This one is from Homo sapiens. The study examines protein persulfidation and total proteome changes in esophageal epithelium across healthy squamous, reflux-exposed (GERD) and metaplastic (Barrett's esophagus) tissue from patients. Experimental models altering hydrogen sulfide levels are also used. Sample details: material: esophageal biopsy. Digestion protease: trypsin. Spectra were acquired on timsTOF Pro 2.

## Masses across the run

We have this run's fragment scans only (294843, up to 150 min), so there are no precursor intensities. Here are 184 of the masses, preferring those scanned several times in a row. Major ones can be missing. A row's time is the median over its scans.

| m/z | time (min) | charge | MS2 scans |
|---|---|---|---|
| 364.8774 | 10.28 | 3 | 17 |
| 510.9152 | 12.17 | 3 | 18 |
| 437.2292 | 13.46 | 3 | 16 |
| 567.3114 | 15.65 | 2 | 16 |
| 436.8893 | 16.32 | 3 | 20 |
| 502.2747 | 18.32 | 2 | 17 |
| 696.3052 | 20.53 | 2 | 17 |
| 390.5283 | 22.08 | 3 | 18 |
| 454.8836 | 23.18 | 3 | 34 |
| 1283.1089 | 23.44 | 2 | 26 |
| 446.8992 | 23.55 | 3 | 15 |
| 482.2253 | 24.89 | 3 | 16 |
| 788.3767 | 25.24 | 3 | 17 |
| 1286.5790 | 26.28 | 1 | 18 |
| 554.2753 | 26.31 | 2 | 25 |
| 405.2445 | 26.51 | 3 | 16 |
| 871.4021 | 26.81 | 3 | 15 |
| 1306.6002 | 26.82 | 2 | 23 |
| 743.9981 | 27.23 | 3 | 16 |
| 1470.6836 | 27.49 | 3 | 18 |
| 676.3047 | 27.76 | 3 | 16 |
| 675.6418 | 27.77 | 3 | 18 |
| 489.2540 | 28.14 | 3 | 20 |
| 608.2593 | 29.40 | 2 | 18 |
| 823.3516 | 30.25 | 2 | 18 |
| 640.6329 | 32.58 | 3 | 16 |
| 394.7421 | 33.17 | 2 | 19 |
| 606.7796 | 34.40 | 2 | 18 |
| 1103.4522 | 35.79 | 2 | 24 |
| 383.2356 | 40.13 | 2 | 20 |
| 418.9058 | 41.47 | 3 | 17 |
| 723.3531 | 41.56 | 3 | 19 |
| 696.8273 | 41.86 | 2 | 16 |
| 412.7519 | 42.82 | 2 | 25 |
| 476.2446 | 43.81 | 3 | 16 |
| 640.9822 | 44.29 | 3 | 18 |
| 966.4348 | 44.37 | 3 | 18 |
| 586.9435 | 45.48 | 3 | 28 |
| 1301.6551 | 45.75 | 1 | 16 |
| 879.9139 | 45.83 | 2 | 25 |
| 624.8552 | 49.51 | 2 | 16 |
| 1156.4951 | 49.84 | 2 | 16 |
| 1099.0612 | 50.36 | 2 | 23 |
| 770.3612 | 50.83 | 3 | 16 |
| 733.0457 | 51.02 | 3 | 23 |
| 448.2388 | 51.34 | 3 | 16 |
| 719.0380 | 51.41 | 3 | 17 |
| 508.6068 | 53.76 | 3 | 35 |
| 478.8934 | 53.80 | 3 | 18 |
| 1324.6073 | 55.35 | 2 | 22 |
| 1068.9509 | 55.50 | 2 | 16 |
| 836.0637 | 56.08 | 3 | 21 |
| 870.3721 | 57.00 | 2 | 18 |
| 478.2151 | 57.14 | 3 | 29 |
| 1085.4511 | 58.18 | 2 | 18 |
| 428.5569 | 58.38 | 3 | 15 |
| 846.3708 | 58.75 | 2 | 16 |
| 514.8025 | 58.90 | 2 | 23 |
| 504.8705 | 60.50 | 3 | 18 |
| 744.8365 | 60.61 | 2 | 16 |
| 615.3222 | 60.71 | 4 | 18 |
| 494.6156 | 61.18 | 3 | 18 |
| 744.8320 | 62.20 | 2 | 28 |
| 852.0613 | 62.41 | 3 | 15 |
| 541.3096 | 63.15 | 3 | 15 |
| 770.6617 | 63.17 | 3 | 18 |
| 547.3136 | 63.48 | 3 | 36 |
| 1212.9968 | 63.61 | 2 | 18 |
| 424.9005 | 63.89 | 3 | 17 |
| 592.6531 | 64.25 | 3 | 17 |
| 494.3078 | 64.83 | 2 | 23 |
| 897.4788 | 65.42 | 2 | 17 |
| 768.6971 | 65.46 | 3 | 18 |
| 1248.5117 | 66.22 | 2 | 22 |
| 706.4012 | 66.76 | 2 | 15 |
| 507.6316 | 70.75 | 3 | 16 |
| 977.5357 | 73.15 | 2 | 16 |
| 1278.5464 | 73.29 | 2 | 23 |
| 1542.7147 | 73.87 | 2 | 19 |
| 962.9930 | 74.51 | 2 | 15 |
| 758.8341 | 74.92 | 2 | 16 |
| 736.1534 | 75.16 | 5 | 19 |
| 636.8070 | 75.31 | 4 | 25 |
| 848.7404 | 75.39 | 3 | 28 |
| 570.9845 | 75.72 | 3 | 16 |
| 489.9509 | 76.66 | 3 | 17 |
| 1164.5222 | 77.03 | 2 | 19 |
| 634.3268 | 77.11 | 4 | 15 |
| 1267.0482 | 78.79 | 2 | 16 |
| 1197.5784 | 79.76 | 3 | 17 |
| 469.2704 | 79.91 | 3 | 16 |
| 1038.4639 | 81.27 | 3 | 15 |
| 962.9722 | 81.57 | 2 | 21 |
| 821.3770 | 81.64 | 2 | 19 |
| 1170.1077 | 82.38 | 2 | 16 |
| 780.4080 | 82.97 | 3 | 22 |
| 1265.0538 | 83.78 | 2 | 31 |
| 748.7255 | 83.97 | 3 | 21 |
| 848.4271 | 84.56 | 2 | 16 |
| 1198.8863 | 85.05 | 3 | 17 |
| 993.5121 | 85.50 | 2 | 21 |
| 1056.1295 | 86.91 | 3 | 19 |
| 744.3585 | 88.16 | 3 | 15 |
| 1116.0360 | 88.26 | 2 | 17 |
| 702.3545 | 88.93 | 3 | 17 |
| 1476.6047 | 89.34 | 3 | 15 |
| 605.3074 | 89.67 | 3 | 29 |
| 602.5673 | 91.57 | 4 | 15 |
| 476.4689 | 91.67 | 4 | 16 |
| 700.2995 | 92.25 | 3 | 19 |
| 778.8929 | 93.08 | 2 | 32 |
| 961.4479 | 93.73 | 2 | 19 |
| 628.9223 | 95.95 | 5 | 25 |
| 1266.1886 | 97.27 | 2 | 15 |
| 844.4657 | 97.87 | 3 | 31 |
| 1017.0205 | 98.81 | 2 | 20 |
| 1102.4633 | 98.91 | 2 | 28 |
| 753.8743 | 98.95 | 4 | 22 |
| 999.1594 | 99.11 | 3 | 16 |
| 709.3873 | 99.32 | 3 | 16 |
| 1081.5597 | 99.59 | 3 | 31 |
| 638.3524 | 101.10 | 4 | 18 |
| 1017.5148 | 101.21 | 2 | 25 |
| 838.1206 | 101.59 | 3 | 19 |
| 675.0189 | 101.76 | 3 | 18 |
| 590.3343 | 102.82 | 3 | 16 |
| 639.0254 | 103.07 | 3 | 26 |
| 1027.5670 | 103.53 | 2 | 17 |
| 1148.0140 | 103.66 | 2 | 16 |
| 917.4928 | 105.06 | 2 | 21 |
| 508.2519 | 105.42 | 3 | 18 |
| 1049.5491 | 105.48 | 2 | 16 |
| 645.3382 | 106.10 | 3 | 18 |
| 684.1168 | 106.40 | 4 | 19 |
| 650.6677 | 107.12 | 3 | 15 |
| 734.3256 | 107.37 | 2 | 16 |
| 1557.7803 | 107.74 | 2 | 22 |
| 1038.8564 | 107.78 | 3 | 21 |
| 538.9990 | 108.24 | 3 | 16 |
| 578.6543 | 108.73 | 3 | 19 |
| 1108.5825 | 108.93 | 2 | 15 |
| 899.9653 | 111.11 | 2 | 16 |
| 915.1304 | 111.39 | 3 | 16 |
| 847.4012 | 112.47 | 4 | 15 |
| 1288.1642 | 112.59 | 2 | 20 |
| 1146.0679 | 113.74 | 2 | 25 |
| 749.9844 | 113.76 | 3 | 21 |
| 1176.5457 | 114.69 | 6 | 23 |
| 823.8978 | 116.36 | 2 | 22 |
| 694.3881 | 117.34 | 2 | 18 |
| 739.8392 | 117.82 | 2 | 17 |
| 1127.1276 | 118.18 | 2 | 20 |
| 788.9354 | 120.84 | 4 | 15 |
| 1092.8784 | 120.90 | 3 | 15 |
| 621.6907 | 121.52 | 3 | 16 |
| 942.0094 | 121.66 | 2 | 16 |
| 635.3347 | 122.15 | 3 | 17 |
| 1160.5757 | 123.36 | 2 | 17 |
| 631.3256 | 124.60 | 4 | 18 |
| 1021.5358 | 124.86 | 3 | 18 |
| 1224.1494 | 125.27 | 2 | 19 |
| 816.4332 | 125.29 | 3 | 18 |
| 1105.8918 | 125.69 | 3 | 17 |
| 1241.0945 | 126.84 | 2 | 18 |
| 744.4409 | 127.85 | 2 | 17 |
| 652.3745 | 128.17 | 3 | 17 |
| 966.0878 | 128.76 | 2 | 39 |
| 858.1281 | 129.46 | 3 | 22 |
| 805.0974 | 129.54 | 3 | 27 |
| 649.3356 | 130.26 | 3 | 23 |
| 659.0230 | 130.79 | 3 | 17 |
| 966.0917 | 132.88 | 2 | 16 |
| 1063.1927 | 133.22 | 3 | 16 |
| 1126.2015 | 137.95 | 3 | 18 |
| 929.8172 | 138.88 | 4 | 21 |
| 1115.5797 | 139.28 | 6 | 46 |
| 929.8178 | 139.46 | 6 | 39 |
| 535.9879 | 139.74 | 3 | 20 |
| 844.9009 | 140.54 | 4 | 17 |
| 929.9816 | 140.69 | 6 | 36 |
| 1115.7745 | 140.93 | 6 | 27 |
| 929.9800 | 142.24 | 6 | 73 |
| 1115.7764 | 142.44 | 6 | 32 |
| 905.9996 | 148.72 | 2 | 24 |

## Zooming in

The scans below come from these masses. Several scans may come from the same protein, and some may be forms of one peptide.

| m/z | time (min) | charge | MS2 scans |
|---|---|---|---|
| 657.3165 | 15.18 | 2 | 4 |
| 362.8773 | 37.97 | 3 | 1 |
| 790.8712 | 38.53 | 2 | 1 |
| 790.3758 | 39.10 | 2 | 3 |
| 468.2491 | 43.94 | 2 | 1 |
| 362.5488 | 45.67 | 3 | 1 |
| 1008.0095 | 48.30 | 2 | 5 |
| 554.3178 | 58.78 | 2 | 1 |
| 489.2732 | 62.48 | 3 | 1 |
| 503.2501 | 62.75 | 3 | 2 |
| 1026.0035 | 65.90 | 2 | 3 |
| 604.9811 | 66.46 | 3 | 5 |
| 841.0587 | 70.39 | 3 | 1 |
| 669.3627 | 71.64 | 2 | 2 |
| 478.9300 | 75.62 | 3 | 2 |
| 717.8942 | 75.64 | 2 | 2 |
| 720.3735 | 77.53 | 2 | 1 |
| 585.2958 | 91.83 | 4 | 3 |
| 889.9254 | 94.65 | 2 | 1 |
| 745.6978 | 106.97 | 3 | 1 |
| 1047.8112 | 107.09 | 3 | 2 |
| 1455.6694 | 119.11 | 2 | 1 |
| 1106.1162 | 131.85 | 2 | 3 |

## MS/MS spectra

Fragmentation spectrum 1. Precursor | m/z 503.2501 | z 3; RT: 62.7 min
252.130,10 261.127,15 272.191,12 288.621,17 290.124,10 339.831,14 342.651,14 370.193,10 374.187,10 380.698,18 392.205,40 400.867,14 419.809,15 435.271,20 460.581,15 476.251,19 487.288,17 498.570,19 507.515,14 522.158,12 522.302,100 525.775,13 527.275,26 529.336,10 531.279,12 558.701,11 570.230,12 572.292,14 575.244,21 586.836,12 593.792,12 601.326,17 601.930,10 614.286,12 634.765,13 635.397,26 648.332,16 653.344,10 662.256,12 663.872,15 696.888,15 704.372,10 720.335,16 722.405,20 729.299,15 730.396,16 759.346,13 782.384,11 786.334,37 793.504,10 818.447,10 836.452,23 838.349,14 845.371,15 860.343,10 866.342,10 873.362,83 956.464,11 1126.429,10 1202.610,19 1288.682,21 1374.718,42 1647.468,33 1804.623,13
Interpretation: DSSREPGGSLSFLR, probability 99%
Peak assignments:
435.271 y3+
522.302 y4+
575.244 b5+
601.326 y11-NH3++
635.397 y5+
653.344 y12++
786.334 b8+
818.447 y8-H2O+
836.452 y8+
845.371 a9+
873.362 b9+
1288.682 y12-NH3+
1374.718 y13-H2O+

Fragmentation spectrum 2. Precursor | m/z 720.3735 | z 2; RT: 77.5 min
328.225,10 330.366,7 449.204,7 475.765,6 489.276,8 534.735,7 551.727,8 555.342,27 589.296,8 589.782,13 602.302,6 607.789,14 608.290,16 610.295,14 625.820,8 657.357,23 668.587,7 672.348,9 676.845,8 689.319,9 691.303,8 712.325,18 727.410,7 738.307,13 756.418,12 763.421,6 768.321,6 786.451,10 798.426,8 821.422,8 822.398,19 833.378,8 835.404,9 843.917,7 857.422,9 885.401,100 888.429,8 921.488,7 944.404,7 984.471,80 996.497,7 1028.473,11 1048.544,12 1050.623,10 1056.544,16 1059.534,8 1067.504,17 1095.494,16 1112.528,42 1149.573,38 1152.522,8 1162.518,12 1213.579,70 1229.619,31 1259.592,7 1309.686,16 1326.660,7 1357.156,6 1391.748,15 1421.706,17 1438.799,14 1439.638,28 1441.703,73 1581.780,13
Interpretation: IITQVFEM[Oxidation]DISK, probability 90%
Peak assignments:
328.225 b3+
885.401 y7+
984.471 y8+
1095.494 y9-NH3+
1112.528 y9+
1149.573 y10-CH4SO+
1213.579 y10+
1326.660 y11+

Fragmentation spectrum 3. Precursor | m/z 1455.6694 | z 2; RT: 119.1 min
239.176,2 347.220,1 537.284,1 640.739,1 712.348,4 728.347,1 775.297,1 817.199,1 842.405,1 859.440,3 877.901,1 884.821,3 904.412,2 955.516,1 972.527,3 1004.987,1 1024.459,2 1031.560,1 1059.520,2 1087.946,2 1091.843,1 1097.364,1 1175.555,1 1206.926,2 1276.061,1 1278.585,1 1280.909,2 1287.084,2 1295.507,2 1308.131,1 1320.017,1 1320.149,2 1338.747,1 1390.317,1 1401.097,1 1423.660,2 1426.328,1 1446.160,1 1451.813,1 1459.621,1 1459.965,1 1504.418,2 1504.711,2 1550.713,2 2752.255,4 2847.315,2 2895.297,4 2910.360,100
Interpretation: ASPTQNLFLSPWSISSTM[Oxidation]AM[Dioxidation]VYMGSR, probability 15% / ASPTQNLFLSPW[Dioxidation]SISSTM[Oxidation]AMVYMGSR, probability 10% / ASPTQNLFLSPWSISSTMAM[Dioxidation]VYM[Oxidation]GSR, probability 5% / ASPTQNLFLSPW[Oxidation]SISSTMAM[Dioxidation]VYMGSR, probability 5% / another sequence or form, probability 65%
Same sequence; the site is what is uncertain.
Peak assignments (first sequence):
712.348 y6+
842.405 b8-NH3+
859.440 b8+
972.527 b9+
2752.255 y24+
2910.360 p+

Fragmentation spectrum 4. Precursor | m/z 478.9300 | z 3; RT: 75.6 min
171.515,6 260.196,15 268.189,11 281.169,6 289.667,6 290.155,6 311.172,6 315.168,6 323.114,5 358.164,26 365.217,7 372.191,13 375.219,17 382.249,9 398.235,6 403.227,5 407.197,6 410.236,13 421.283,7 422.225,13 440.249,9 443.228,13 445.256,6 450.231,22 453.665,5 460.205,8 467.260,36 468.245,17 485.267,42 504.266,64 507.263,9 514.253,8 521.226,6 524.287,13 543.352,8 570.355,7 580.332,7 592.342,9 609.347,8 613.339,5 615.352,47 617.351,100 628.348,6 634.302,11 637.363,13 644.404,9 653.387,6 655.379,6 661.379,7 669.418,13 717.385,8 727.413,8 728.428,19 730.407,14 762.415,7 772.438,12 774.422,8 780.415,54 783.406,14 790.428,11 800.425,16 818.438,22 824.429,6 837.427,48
Interpretation: EKLNIGYIEDLK, probability 98%
Peak assignments:
260.196 y2+
375.219 y3+
467.260 b4-H2O+
468.245 b4-NH3+
485.267 b4+
504.266 y4+
521.226 YIED internal
580.332 y10-H2O++
617.351 y5+
637.363 b6-H2O+
653.387 y11++
655.379 b6+
762.415 y6-H2O+
780.415 y6+
800.425 b7-H2O+
818.438 b7+
837.427 y7+

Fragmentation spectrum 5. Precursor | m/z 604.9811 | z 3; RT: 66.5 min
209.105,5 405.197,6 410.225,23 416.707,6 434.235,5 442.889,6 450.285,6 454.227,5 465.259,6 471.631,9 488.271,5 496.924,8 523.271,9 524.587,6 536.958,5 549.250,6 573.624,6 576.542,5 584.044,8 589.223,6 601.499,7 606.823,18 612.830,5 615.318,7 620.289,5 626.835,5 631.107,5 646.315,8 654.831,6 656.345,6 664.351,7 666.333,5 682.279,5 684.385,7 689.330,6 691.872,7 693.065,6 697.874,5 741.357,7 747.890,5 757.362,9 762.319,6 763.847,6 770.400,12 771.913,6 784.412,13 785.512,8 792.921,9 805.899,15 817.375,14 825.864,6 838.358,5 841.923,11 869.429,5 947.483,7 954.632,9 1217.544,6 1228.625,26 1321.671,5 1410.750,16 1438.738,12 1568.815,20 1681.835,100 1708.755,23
Interpretation: KKYPYWPHQPIENL, probability 90%
Peak assignments:
454.227 PIEN internal
488.271 y4+
654.831 b10-NH3++
784.412 b12++
947.483 y8+
1228.625 b9+
1438.738 b11+
1681.835 b13+

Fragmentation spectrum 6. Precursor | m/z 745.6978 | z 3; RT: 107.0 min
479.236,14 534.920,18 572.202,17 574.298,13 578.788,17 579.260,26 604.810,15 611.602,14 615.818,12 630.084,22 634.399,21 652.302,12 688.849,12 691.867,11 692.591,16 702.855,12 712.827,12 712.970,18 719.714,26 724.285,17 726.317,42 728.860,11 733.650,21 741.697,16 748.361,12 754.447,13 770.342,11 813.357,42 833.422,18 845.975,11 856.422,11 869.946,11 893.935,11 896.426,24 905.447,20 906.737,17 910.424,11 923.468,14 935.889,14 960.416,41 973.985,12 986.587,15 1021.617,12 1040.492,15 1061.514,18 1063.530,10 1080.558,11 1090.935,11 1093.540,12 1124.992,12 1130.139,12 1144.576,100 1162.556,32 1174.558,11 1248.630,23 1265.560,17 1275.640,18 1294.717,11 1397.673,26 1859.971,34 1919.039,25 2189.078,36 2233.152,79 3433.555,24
Interpretation: IKEM[Oxidation]DLSVETLFSFM[Oxidation]QER, probability 90%
Peak assignments:
579.260 y4+
652.302 y10++
702.855 b12-H2O++
726.317 y5+
813.357 y6+
833.422 b7+
893.935 b15-NH3++
896.426 y7-CH4SO+
960.416 y7+
1061.514 b9+
1144.576 b10-H2O+
1162.556 b10+
1174.558 y9+
1275.640 b11+

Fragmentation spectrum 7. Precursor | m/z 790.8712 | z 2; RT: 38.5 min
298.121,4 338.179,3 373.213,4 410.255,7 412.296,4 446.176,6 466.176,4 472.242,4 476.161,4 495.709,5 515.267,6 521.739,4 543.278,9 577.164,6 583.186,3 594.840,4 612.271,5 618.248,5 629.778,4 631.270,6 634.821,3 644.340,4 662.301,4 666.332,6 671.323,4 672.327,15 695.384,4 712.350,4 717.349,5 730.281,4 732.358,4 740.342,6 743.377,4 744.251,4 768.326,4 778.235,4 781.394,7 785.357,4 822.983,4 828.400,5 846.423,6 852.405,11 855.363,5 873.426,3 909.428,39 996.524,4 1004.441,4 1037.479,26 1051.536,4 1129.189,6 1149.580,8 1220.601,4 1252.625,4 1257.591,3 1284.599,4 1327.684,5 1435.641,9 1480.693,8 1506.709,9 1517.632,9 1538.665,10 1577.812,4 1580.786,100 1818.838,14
Interpretation: AAADTLQGPM[Oxidation]QAAYR with an M+1 precursor, probability 20% / AAADTLQ[Deamidated]GPM[Oxidation]QAAYR, probability 15% / another sequence or form, probability 65%
The 1 Da shift has two readings: isotope or deamidation.
Peak assignments (first sequence):
338.179 y2+
543.278 b6+
671.323 b7+
672.327 b7+ iso1
852.405 y7+
909.428 y8+
1037.479 y9+

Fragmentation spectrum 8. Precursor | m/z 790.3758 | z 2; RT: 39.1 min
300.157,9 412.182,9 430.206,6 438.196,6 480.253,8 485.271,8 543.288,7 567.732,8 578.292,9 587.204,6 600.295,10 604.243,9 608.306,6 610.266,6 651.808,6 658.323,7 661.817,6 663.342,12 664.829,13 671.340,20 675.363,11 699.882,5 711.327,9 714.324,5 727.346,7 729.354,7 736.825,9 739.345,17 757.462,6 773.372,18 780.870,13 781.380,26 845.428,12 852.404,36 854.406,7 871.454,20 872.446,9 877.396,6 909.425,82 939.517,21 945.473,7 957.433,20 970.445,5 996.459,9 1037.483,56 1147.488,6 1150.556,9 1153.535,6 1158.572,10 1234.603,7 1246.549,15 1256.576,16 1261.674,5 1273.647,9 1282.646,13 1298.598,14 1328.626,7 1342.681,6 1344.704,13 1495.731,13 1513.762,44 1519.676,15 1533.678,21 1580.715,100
Interpretation: AAADTLQGPM[Oxidation]QAAYR, probability 90%
Peak assignments:
412.182 b5-H2O+
480.253 y4+
543.288 b6+
608.306 y5+
671.340 b7+
711.327 b8-NH3+
781.380 p-H2O++
845.428 y8-CH4SO+
852.404 y7+
909.425 y8+
1037.483 y9+
1150.556 y10+
1153.535 b12-H2O+
1234.603 y11-NH3+

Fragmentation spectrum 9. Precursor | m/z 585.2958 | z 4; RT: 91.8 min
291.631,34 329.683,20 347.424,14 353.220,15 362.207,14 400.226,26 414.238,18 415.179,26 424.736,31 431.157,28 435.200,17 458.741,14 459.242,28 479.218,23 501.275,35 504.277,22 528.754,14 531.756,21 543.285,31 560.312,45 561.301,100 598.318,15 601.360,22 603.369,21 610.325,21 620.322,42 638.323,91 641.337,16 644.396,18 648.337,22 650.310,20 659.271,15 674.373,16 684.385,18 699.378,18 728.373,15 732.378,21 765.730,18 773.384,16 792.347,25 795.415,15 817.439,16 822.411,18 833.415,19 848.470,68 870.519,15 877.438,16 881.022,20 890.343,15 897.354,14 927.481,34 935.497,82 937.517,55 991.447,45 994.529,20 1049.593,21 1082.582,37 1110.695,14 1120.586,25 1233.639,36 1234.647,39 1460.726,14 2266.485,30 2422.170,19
Interpretation: KGVEFPM[Oxidation]ADLDALSPIHTPQR, probability 99%
Peak assignments:
329.683 b6++
400.226 y3+
414.238 b4+
415.179 ADLD internal
424.736 y7++
431.157 PM[Oxidation]AD internal
459.242 y8-H2O++
501.275 y4+
543.285 b5-H2O+
560.312 y10++
561.301 b5+
620.322 y5-H2O+
638.323 y5+
641.337 b6-NH3+
659.271 PM[Oxidation]ADLD internal
674.373 y12++
848.470 y7+
935.497 y8+
991.447 b9+
1234.647 y11+

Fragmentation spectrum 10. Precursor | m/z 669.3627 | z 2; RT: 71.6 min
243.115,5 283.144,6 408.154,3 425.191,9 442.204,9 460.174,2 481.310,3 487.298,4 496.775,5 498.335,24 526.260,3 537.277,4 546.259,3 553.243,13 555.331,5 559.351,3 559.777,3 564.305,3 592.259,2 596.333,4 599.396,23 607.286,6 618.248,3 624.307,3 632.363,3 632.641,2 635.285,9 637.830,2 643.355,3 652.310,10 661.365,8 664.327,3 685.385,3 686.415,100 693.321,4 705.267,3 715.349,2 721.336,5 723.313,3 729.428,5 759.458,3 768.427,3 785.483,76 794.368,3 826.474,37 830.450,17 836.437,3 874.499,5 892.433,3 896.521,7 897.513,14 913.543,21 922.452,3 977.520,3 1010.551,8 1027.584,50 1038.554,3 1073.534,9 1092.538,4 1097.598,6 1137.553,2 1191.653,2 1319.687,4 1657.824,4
Interpretation: FYNQVSTPLLR, probability 99%
Peak assignments:
283.144 a2+
408.154 b3-NH3+
481.310 y4-NH3+
498.335 y4+
553.243 b4+
599.396 y5+
624.307 a5+
635.285 b5-NH3+
652.310 b5+
686.415 y6+
721.336 b6-H2O+
785.483 y7+
896.521 y8-NH3+
913.543 y8+
1010.551 y9-NH3+
1027.584 y9+

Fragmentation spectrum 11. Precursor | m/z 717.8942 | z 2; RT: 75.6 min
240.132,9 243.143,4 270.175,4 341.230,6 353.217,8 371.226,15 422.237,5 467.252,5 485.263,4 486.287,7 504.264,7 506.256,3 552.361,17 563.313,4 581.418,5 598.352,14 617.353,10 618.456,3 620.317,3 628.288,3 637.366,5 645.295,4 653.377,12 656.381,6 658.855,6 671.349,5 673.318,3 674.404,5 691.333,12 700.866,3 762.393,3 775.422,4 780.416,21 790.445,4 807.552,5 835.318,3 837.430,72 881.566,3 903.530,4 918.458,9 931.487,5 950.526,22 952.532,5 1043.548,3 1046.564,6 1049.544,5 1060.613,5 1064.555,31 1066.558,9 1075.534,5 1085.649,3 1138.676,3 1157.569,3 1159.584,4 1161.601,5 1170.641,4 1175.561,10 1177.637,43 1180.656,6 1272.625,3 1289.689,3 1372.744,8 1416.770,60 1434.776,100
The same neutral mass as scan 4, at another charge and at about the same time. The peaks in common include scan 4's b4+, y4+, y5+, y6+, y7+ and y11++.
Interpretation: EKLNIGYIEDLK, probability 99%
Peak assignments:
240.132 b2-H2O+
353.217 b3-H2O+
371.226 b3+
485.263 b4+
504.264 y4+
598.352 b5+
617.353 y5+
637.366 b6-H2O+
653.377 y11++
762.393 y6-H2O+
780.416 y6+
837.430 y7+
1064.555 y9+
1157.569 b10-H2O+
1177.637 y10+
1434.776 p+

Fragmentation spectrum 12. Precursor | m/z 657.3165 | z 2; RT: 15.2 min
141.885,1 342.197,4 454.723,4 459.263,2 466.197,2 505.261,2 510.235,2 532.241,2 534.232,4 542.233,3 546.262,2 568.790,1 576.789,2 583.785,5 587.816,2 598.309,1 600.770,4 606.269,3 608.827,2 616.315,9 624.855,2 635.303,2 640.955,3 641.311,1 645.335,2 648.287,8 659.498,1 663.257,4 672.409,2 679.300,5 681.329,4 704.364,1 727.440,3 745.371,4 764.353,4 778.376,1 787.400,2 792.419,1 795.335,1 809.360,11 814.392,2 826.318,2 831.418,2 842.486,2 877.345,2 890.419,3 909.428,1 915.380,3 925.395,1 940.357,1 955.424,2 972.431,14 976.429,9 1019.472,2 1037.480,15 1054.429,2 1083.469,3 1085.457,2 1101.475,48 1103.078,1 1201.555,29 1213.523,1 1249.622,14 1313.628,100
Interpretation: IVEYEKEM[Oxidation]EK, probability 90%
Peak assignments:
342.197 b3+
505.261 b4+
534.232 y4-H2O+
542.233 y8-H2O++
600.770 y9++
745.371 b6-NH3+
809.360 y6+
955.424 y7-NH3+
972.431 y7+
1083.469 y8-H2O+
1101.475 y8+

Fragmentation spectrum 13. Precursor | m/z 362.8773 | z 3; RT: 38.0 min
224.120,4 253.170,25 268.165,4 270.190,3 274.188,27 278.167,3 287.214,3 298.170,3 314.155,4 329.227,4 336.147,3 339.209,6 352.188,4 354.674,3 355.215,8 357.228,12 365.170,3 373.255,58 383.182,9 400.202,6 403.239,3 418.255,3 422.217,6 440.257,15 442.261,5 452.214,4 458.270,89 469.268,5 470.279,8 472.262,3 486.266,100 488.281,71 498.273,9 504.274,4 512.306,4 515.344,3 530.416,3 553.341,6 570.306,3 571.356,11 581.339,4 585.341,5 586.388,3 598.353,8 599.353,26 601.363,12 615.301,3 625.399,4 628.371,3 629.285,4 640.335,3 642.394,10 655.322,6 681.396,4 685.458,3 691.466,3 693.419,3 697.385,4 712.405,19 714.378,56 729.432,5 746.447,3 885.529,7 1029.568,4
Interpretation: LRSELDVVR, probability 99%
Peak assignments:
253.170 b2-NH3+
270.190 b2+
274.188 y2+
329.227 a3+
339.209 b3-H2O+
357.228 b3+
373.255 y3+
458.270 a4+
470.279 y4-H2O+
486.266 b4+
488.281 y4+
571.356 a5+
581.339 b5-H2O+
599.353 b5+
601.363 y5+
712.405 y6-H2O+
714.378 b6+

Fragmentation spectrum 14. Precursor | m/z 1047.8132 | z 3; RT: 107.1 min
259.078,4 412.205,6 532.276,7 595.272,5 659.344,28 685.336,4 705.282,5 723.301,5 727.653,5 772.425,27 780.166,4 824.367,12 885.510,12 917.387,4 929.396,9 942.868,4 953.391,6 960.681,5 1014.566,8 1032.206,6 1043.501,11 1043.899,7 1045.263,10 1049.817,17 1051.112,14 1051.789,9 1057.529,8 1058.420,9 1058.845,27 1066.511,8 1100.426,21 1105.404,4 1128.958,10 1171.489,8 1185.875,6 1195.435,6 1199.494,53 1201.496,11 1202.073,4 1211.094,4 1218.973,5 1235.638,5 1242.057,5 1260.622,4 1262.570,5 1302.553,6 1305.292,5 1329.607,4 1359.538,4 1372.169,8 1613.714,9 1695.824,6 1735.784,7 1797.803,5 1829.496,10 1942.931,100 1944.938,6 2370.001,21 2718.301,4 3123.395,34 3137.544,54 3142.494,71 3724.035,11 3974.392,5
Interpretation: VMSEM[Dioxidation]LTEM[Oxidation]VPGQEDSSDLELLQELNR, probability 20% / VM[Dioxidation]SEMLTEM[Oxidation]VPGQEDSSDLELLQELNR, probability 15% / another sequence or form, probability 65%
Same sequence; the site is what is uncertain.
Peak assignments (first sequence):
659.344 y5+
723.301 b6+
772.425 y6+
885.510 y7+
953.391 b8+
1100.426 b9+
1199.494 b10+
1942.931 y17+
2370.001 b21+

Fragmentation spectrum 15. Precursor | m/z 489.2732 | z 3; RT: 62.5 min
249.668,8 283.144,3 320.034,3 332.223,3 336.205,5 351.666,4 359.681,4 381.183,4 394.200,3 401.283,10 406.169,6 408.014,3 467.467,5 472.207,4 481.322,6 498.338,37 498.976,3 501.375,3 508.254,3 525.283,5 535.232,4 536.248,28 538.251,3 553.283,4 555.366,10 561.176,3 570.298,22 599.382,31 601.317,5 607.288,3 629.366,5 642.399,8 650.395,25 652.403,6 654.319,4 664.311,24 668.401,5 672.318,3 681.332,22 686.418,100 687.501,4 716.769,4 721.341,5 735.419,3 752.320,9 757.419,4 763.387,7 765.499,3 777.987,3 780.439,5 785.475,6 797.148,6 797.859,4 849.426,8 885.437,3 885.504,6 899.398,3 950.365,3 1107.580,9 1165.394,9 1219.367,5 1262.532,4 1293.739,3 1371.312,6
Compared with scan 10, the neutral mass is about 128.09 Da heavier. Shared peaks include scan 10's y4+, y5+, y6+ and y7+. Moved by the same mass: scan 10's b4+ to 681.332 (b5+ here).
Interpretation: KFYNQVSTPLLR, probability 99%
Peak assignments:
249.668 y4++
401.283 y3+
406.169 YNQ internal
481.322 y4-NH3+
498.338 y4+
525.283 a4+
536.248 b4-NH3+
553.283 b4+
599.382 y5+
664.311 b5-NH3+
668.401 y6-H2O+
681.332 b5+
686.418 y6+
763.387 b6-NH3+
785.475 y7+
849.426 b7-H2O+

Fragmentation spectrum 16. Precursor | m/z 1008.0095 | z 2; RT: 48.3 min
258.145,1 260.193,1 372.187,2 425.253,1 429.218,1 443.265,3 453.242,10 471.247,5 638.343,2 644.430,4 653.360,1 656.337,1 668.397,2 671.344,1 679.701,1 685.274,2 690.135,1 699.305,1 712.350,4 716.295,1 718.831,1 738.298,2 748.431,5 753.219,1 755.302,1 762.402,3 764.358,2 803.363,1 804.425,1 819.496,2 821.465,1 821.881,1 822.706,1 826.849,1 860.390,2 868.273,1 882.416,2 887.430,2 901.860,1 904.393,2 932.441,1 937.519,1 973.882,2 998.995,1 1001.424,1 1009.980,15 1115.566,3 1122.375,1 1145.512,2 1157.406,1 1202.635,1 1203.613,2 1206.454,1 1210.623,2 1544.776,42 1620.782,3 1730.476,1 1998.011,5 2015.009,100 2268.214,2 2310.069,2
Interpretation: GSVGAVPSGTSPGGVATTAAAGSR, probability 90%
Peak assignments:
372.187 b5+
453.242 b6-H2O+
471.247 b6+
712.350 b9+
882.416 b11-H2O+
998.995 p-H2O++
1115.566 y13+
1202.635 y14+
1210.623 b15+
1544.776 y18+
2015.009 p+

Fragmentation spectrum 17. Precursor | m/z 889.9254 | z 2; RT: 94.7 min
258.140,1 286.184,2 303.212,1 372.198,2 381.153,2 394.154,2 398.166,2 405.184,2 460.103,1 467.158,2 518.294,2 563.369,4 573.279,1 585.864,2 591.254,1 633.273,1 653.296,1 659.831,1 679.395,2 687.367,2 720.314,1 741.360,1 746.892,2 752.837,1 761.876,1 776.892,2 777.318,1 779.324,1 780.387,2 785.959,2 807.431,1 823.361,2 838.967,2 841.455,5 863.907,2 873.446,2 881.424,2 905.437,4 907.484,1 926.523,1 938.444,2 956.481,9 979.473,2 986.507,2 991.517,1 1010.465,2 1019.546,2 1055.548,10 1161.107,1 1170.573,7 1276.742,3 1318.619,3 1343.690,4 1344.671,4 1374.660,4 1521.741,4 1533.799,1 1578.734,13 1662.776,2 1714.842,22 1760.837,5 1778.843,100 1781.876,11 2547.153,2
Interpretation: SLGM[Oxidation]GFDVDYDFLKR, probability 99%
Peak assignments:
258.140 b3+
286.184 y2-NH3+
303.212 y2+
405.184 b4+
467.158 M[Oxidation]GFD internal
563.369 y4+
591.254 b6-H2O+
752.837 y12-NH3++
823.361 b8+
841.455 y6+
956.481 y7+
1055.548 y8+
1170.573 y9+
1374.660 y11+
1578.734 y13+
1778.843 p+

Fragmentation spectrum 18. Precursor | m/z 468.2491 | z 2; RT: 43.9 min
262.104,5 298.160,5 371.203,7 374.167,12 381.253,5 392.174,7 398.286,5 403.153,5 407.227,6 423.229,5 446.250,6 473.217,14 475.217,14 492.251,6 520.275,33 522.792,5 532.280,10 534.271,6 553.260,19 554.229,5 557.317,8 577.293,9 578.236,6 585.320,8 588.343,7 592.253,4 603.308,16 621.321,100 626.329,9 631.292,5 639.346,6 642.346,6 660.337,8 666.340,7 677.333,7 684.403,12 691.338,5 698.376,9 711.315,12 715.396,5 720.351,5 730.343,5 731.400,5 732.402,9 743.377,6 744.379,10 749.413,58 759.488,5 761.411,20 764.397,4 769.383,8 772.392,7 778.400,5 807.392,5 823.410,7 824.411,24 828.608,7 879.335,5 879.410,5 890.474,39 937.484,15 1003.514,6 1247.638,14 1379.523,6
Interpretation: WKTPFEK, probability 98%
Peak assignments:
298.160 b2-NH3+
423.229 y3+
475.217 TPFE internal
520.275 y4+
603.308 y5-H2O+
621.321 y5+
642.346 b5-H2O+
731.400 y6-H2O+
732.402 y6-NH3+
749.413 y6+

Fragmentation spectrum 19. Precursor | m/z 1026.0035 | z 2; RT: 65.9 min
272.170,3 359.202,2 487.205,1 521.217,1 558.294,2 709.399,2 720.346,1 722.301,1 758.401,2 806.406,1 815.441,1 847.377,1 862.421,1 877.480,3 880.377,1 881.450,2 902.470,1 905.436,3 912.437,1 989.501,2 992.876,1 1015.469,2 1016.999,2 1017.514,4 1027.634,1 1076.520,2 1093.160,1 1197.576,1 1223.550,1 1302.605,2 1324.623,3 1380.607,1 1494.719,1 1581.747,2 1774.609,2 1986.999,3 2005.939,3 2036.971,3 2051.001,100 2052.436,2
Interpretation: LQLDGSLTM[Oxidation]SSSGSLQASPR, probability 99%
Peak assignments:
272.170 y2+
359.202 y3+
558.294 y5+
709.399 b7-H2O+
758.401 y7+
815.441 y8+
902.470 y9+
905.436 y18++
989.501 y10+
1016.999 p-H2O++
1017.514 p-NH3++
1076.520 y11+
1223.550 y12+
1324.623 y13+
1380.607 b14+
1581.747 y16+
2051.001 p+

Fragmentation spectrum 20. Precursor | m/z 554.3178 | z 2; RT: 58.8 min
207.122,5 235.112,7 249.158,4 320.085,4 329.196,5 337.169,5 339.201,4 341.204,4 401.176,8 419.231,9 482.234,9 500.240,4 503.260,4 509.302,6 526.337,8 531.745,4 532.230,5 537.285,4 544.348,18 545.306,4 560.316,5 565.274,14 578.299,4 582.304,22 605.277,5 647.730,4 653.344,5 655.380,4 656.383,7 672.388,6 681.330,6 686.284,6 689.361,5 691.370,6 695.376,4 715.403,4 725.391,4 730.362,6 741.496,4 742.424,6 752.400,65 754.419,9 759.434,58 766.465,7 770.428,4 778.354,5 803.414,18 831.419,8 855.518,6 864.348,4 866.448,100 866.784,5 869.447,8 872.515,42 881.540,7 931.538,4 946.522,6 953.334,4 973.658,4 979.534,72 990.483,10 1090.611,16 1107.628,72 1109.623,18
Interpretation: KLNGLYPFR, probability 99%
Peak assignments:
339.201 b3-NH3+
509.302 b5-NH3+
526.337 b5+
545.306 p-H2O++
565.274 y4-NH3+
582.304 y4+
695.376 y5+
752.400 y6+
866.448 y7+
979.534 y8+
1107.628 p+

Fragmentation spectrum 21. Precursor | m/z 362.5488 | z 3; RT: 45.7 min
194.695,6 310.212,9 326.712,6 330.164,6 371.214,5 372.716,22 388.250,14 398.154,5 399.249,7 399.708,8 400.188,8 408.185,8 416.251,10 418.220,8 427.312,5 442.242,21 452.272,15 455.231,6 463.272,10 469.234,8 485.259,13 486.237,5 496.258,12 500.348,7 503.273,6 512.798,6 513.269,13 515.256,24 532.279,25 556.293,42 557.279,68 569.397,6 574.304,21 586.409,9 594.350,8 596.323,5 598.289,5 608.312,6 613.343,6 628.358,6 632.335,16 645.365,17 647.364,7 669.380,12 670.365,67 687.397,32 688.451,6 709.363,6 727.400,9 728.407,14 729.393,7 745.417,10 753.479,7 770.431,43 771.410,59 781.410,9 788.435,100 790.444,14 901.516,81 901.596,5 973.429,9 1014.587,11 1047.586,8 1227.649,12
Interpretation: ALLTLADGRR, probability 99%
Peak assignments:
371.214 y3-NH3+
485.259 y4-H2O+
486.237 y4-NH3+
503.273 y4+
556.293 y5-H2O+
557.279 y5-NH3+
574.304 y5+
669.380 y6-H2O+
670.365 y6-NH3+
687.397 y6+
770.431 y7-H2O+
771.410 y7-NH3+
788.435 y7+
901.516 y8+
1014.587 y9+

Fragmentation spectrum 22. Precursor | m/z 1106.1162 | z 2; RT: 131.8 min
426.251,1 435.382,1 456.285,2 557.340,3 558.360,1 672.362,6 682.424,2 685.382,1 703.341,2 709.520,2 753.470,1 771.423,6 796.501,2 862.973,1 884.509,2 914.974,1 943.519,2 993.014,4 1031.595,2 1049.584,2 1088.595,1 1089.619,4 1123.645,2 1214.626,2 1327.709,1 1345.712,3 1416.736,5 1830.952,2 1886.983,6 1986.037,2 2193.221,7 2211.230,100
Interpretation: LLVGPTTLAQEGFLVDTPLAR, probability 99%
Peak assignments:
456.285 y4+
557.340 y5+
672.362 y6+
682.424 b7+
771.423 y7+
884.509 y8+
943.519 y18++
1031.595 y9+
1049.584 y20++
1088.595 y10+
1123.645 b11+
1327.709 b13+
1345.712 y12+
1416.736 y13+
2211.230 p+

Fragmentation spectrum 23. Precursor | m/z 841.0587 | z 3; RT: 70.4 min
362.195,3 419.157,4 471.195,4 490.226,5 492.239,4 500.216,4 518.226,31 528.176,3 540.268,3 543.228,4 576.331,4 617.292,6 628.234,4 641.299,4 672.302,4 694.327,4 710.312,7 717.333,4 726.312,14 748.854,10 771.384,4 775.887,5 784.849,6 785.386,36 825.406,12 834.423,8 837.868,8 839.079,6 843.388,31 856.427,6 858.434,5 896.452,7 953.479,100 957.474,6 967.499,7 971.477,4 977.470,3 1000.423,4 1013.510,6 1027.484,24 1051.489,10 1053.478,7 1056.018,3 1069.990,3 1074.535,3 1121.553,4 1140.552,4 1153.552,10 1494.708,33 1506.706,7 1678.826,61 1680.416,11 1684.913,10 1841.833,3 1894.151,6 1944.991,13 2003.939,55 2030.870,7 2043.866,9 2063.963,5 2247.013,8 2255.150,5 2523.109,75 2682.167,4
Interpretation: AAEM[Oxidation]VPDLPSPPM[Oxidation]EAPAPASNPSGR, probability 90%
Peak assignments:
419.157 b4+
500.216 b5-H2O+
518.226 b5+
617.292 y6+
785.386 y8+
843.388 b8+
856.427 y9+
953.479 y10+
1027.484 b10+
1153.552 y12+
1494.708 y15+
2003.939 y20+

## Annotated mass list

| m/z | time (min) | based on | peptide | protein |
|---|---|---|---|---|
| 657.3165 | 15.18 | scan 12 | IVEYEKEM[Oxidation]EK | ATP5PD |
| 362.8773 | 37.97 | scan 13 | LRSELDVVR | TOM1L2 |
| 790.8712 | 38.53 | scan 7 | AAADTLQGPM[Oxidation]QAAYR with an M+1 precursor (only a guess) | EDC4, if the peptide is right |
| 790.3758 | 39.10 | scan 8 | AAADTLQGPM[Oxidation]QAAYR | EDC4 |
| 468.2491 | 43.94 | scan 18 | WKTPFEK | SERPINB2 |
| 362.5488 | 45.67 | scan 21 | ALLTLADGRR | ANXA3 |
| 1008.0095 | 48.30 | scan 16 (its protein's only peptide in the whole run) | GSVGAVPSGTSPGGVATTAAAGSR | NFXL1 (rests on one peptide) |
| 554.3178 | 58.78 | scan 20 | KLNGLYPFR | SERPINB2 |
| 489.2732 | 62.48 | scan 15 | KFYNQVSTPLLR | ITIH2 |
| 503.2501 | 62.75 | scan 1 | DSSREPGGSLSFLR | ANK1 |
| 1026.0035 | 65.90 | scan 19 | LQLDGSLTM[Oxidation]SSSGSLQASPR | EDC4 |
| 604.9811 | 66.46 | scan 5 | KKYPYWPHQPIENL | ATP5PD |
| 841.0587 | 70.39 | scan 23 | AAEM[Oxidation]VPDLPSPPM[Oxidation]EAPAPASNPSGR | TOM1L2 |
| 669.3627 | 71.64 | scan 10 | FYNQVSTPLLR | ITIH2 |
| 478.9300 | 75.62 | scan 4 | EKLNIGYIEDLK | SERPINB2 |
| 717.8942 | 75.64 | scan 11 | EKLNIGYIEDLK | SERPINB2 |
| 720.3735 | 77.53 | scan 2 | IITQVFEM[Oxidation]DISK | TBC1D4 |
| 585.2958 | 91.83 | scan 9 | KGVEFPM[Oxidation]ADLDALSPIHTPQR | TOM1L2 |
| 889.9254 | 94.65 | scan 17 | SLGM[Oxidation]GFDVDYDFLKR | ITIH2 |
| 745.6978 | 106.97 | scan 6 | IKEM[Oxidation]DLSVETLFSFM[Oxidation]QER | BORCS5 |
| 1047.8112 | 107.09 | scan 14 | VMSEM[Dioxidation]LTEM[Oxidation]VPGQEDSSDLELLQELNR (only a guess) | TOM1L2, if the peptide is right |
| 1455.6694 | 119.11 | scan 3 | ASPTQNLFLSPWSISSTM[Oxidation]AM[Dioxidation]VYMGSR (only a guess) | SERPINB2, if the peptide is right |
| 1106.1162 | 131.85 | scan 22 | LLVGPTTLAQEGFLVDTPLAR | GGT6 |

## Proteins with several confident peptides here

- Scans 4, 11, 18 and 20: 3 peptides of Plasminogen activator inhibitor 2 (SERPINB2, P05120). These scans cover residues 208-223 and 239-250 of its 415 residues. Scan 3 may belong here too.
- Scans 5 and 12: 2 peptides of ATP synthase peripheral stalk subunit d, mitochondrial (ATP5PD, O75947). These scans cover residues 112-121 and 148-161 of its 161 residues.
- Scans 8 and 19: 2 peptides of Enhancer of mRNA-decapping protein 4 (EDC4, Q6P2E9). These scans cover residues 659-678 and 1101-1115 of its 1401 residues. Scan 7 may belong here too.
- Scans 9, 13 and 23: 3 peptides of TOM1-like protein 2 (TOM1L2, Q6ZVM7). These scans cover residues 147-167, 224-232 and 470-494 of its 507 residues. Scan 14 may belong here too.
- Scans 10, 15 and 17: 3 peptides of Inter-alpha-trypsin inhibitor heavy chain H2 (ITIH2, P19823). These scans cover residues 450-464 and 488-499 of its 946 residues.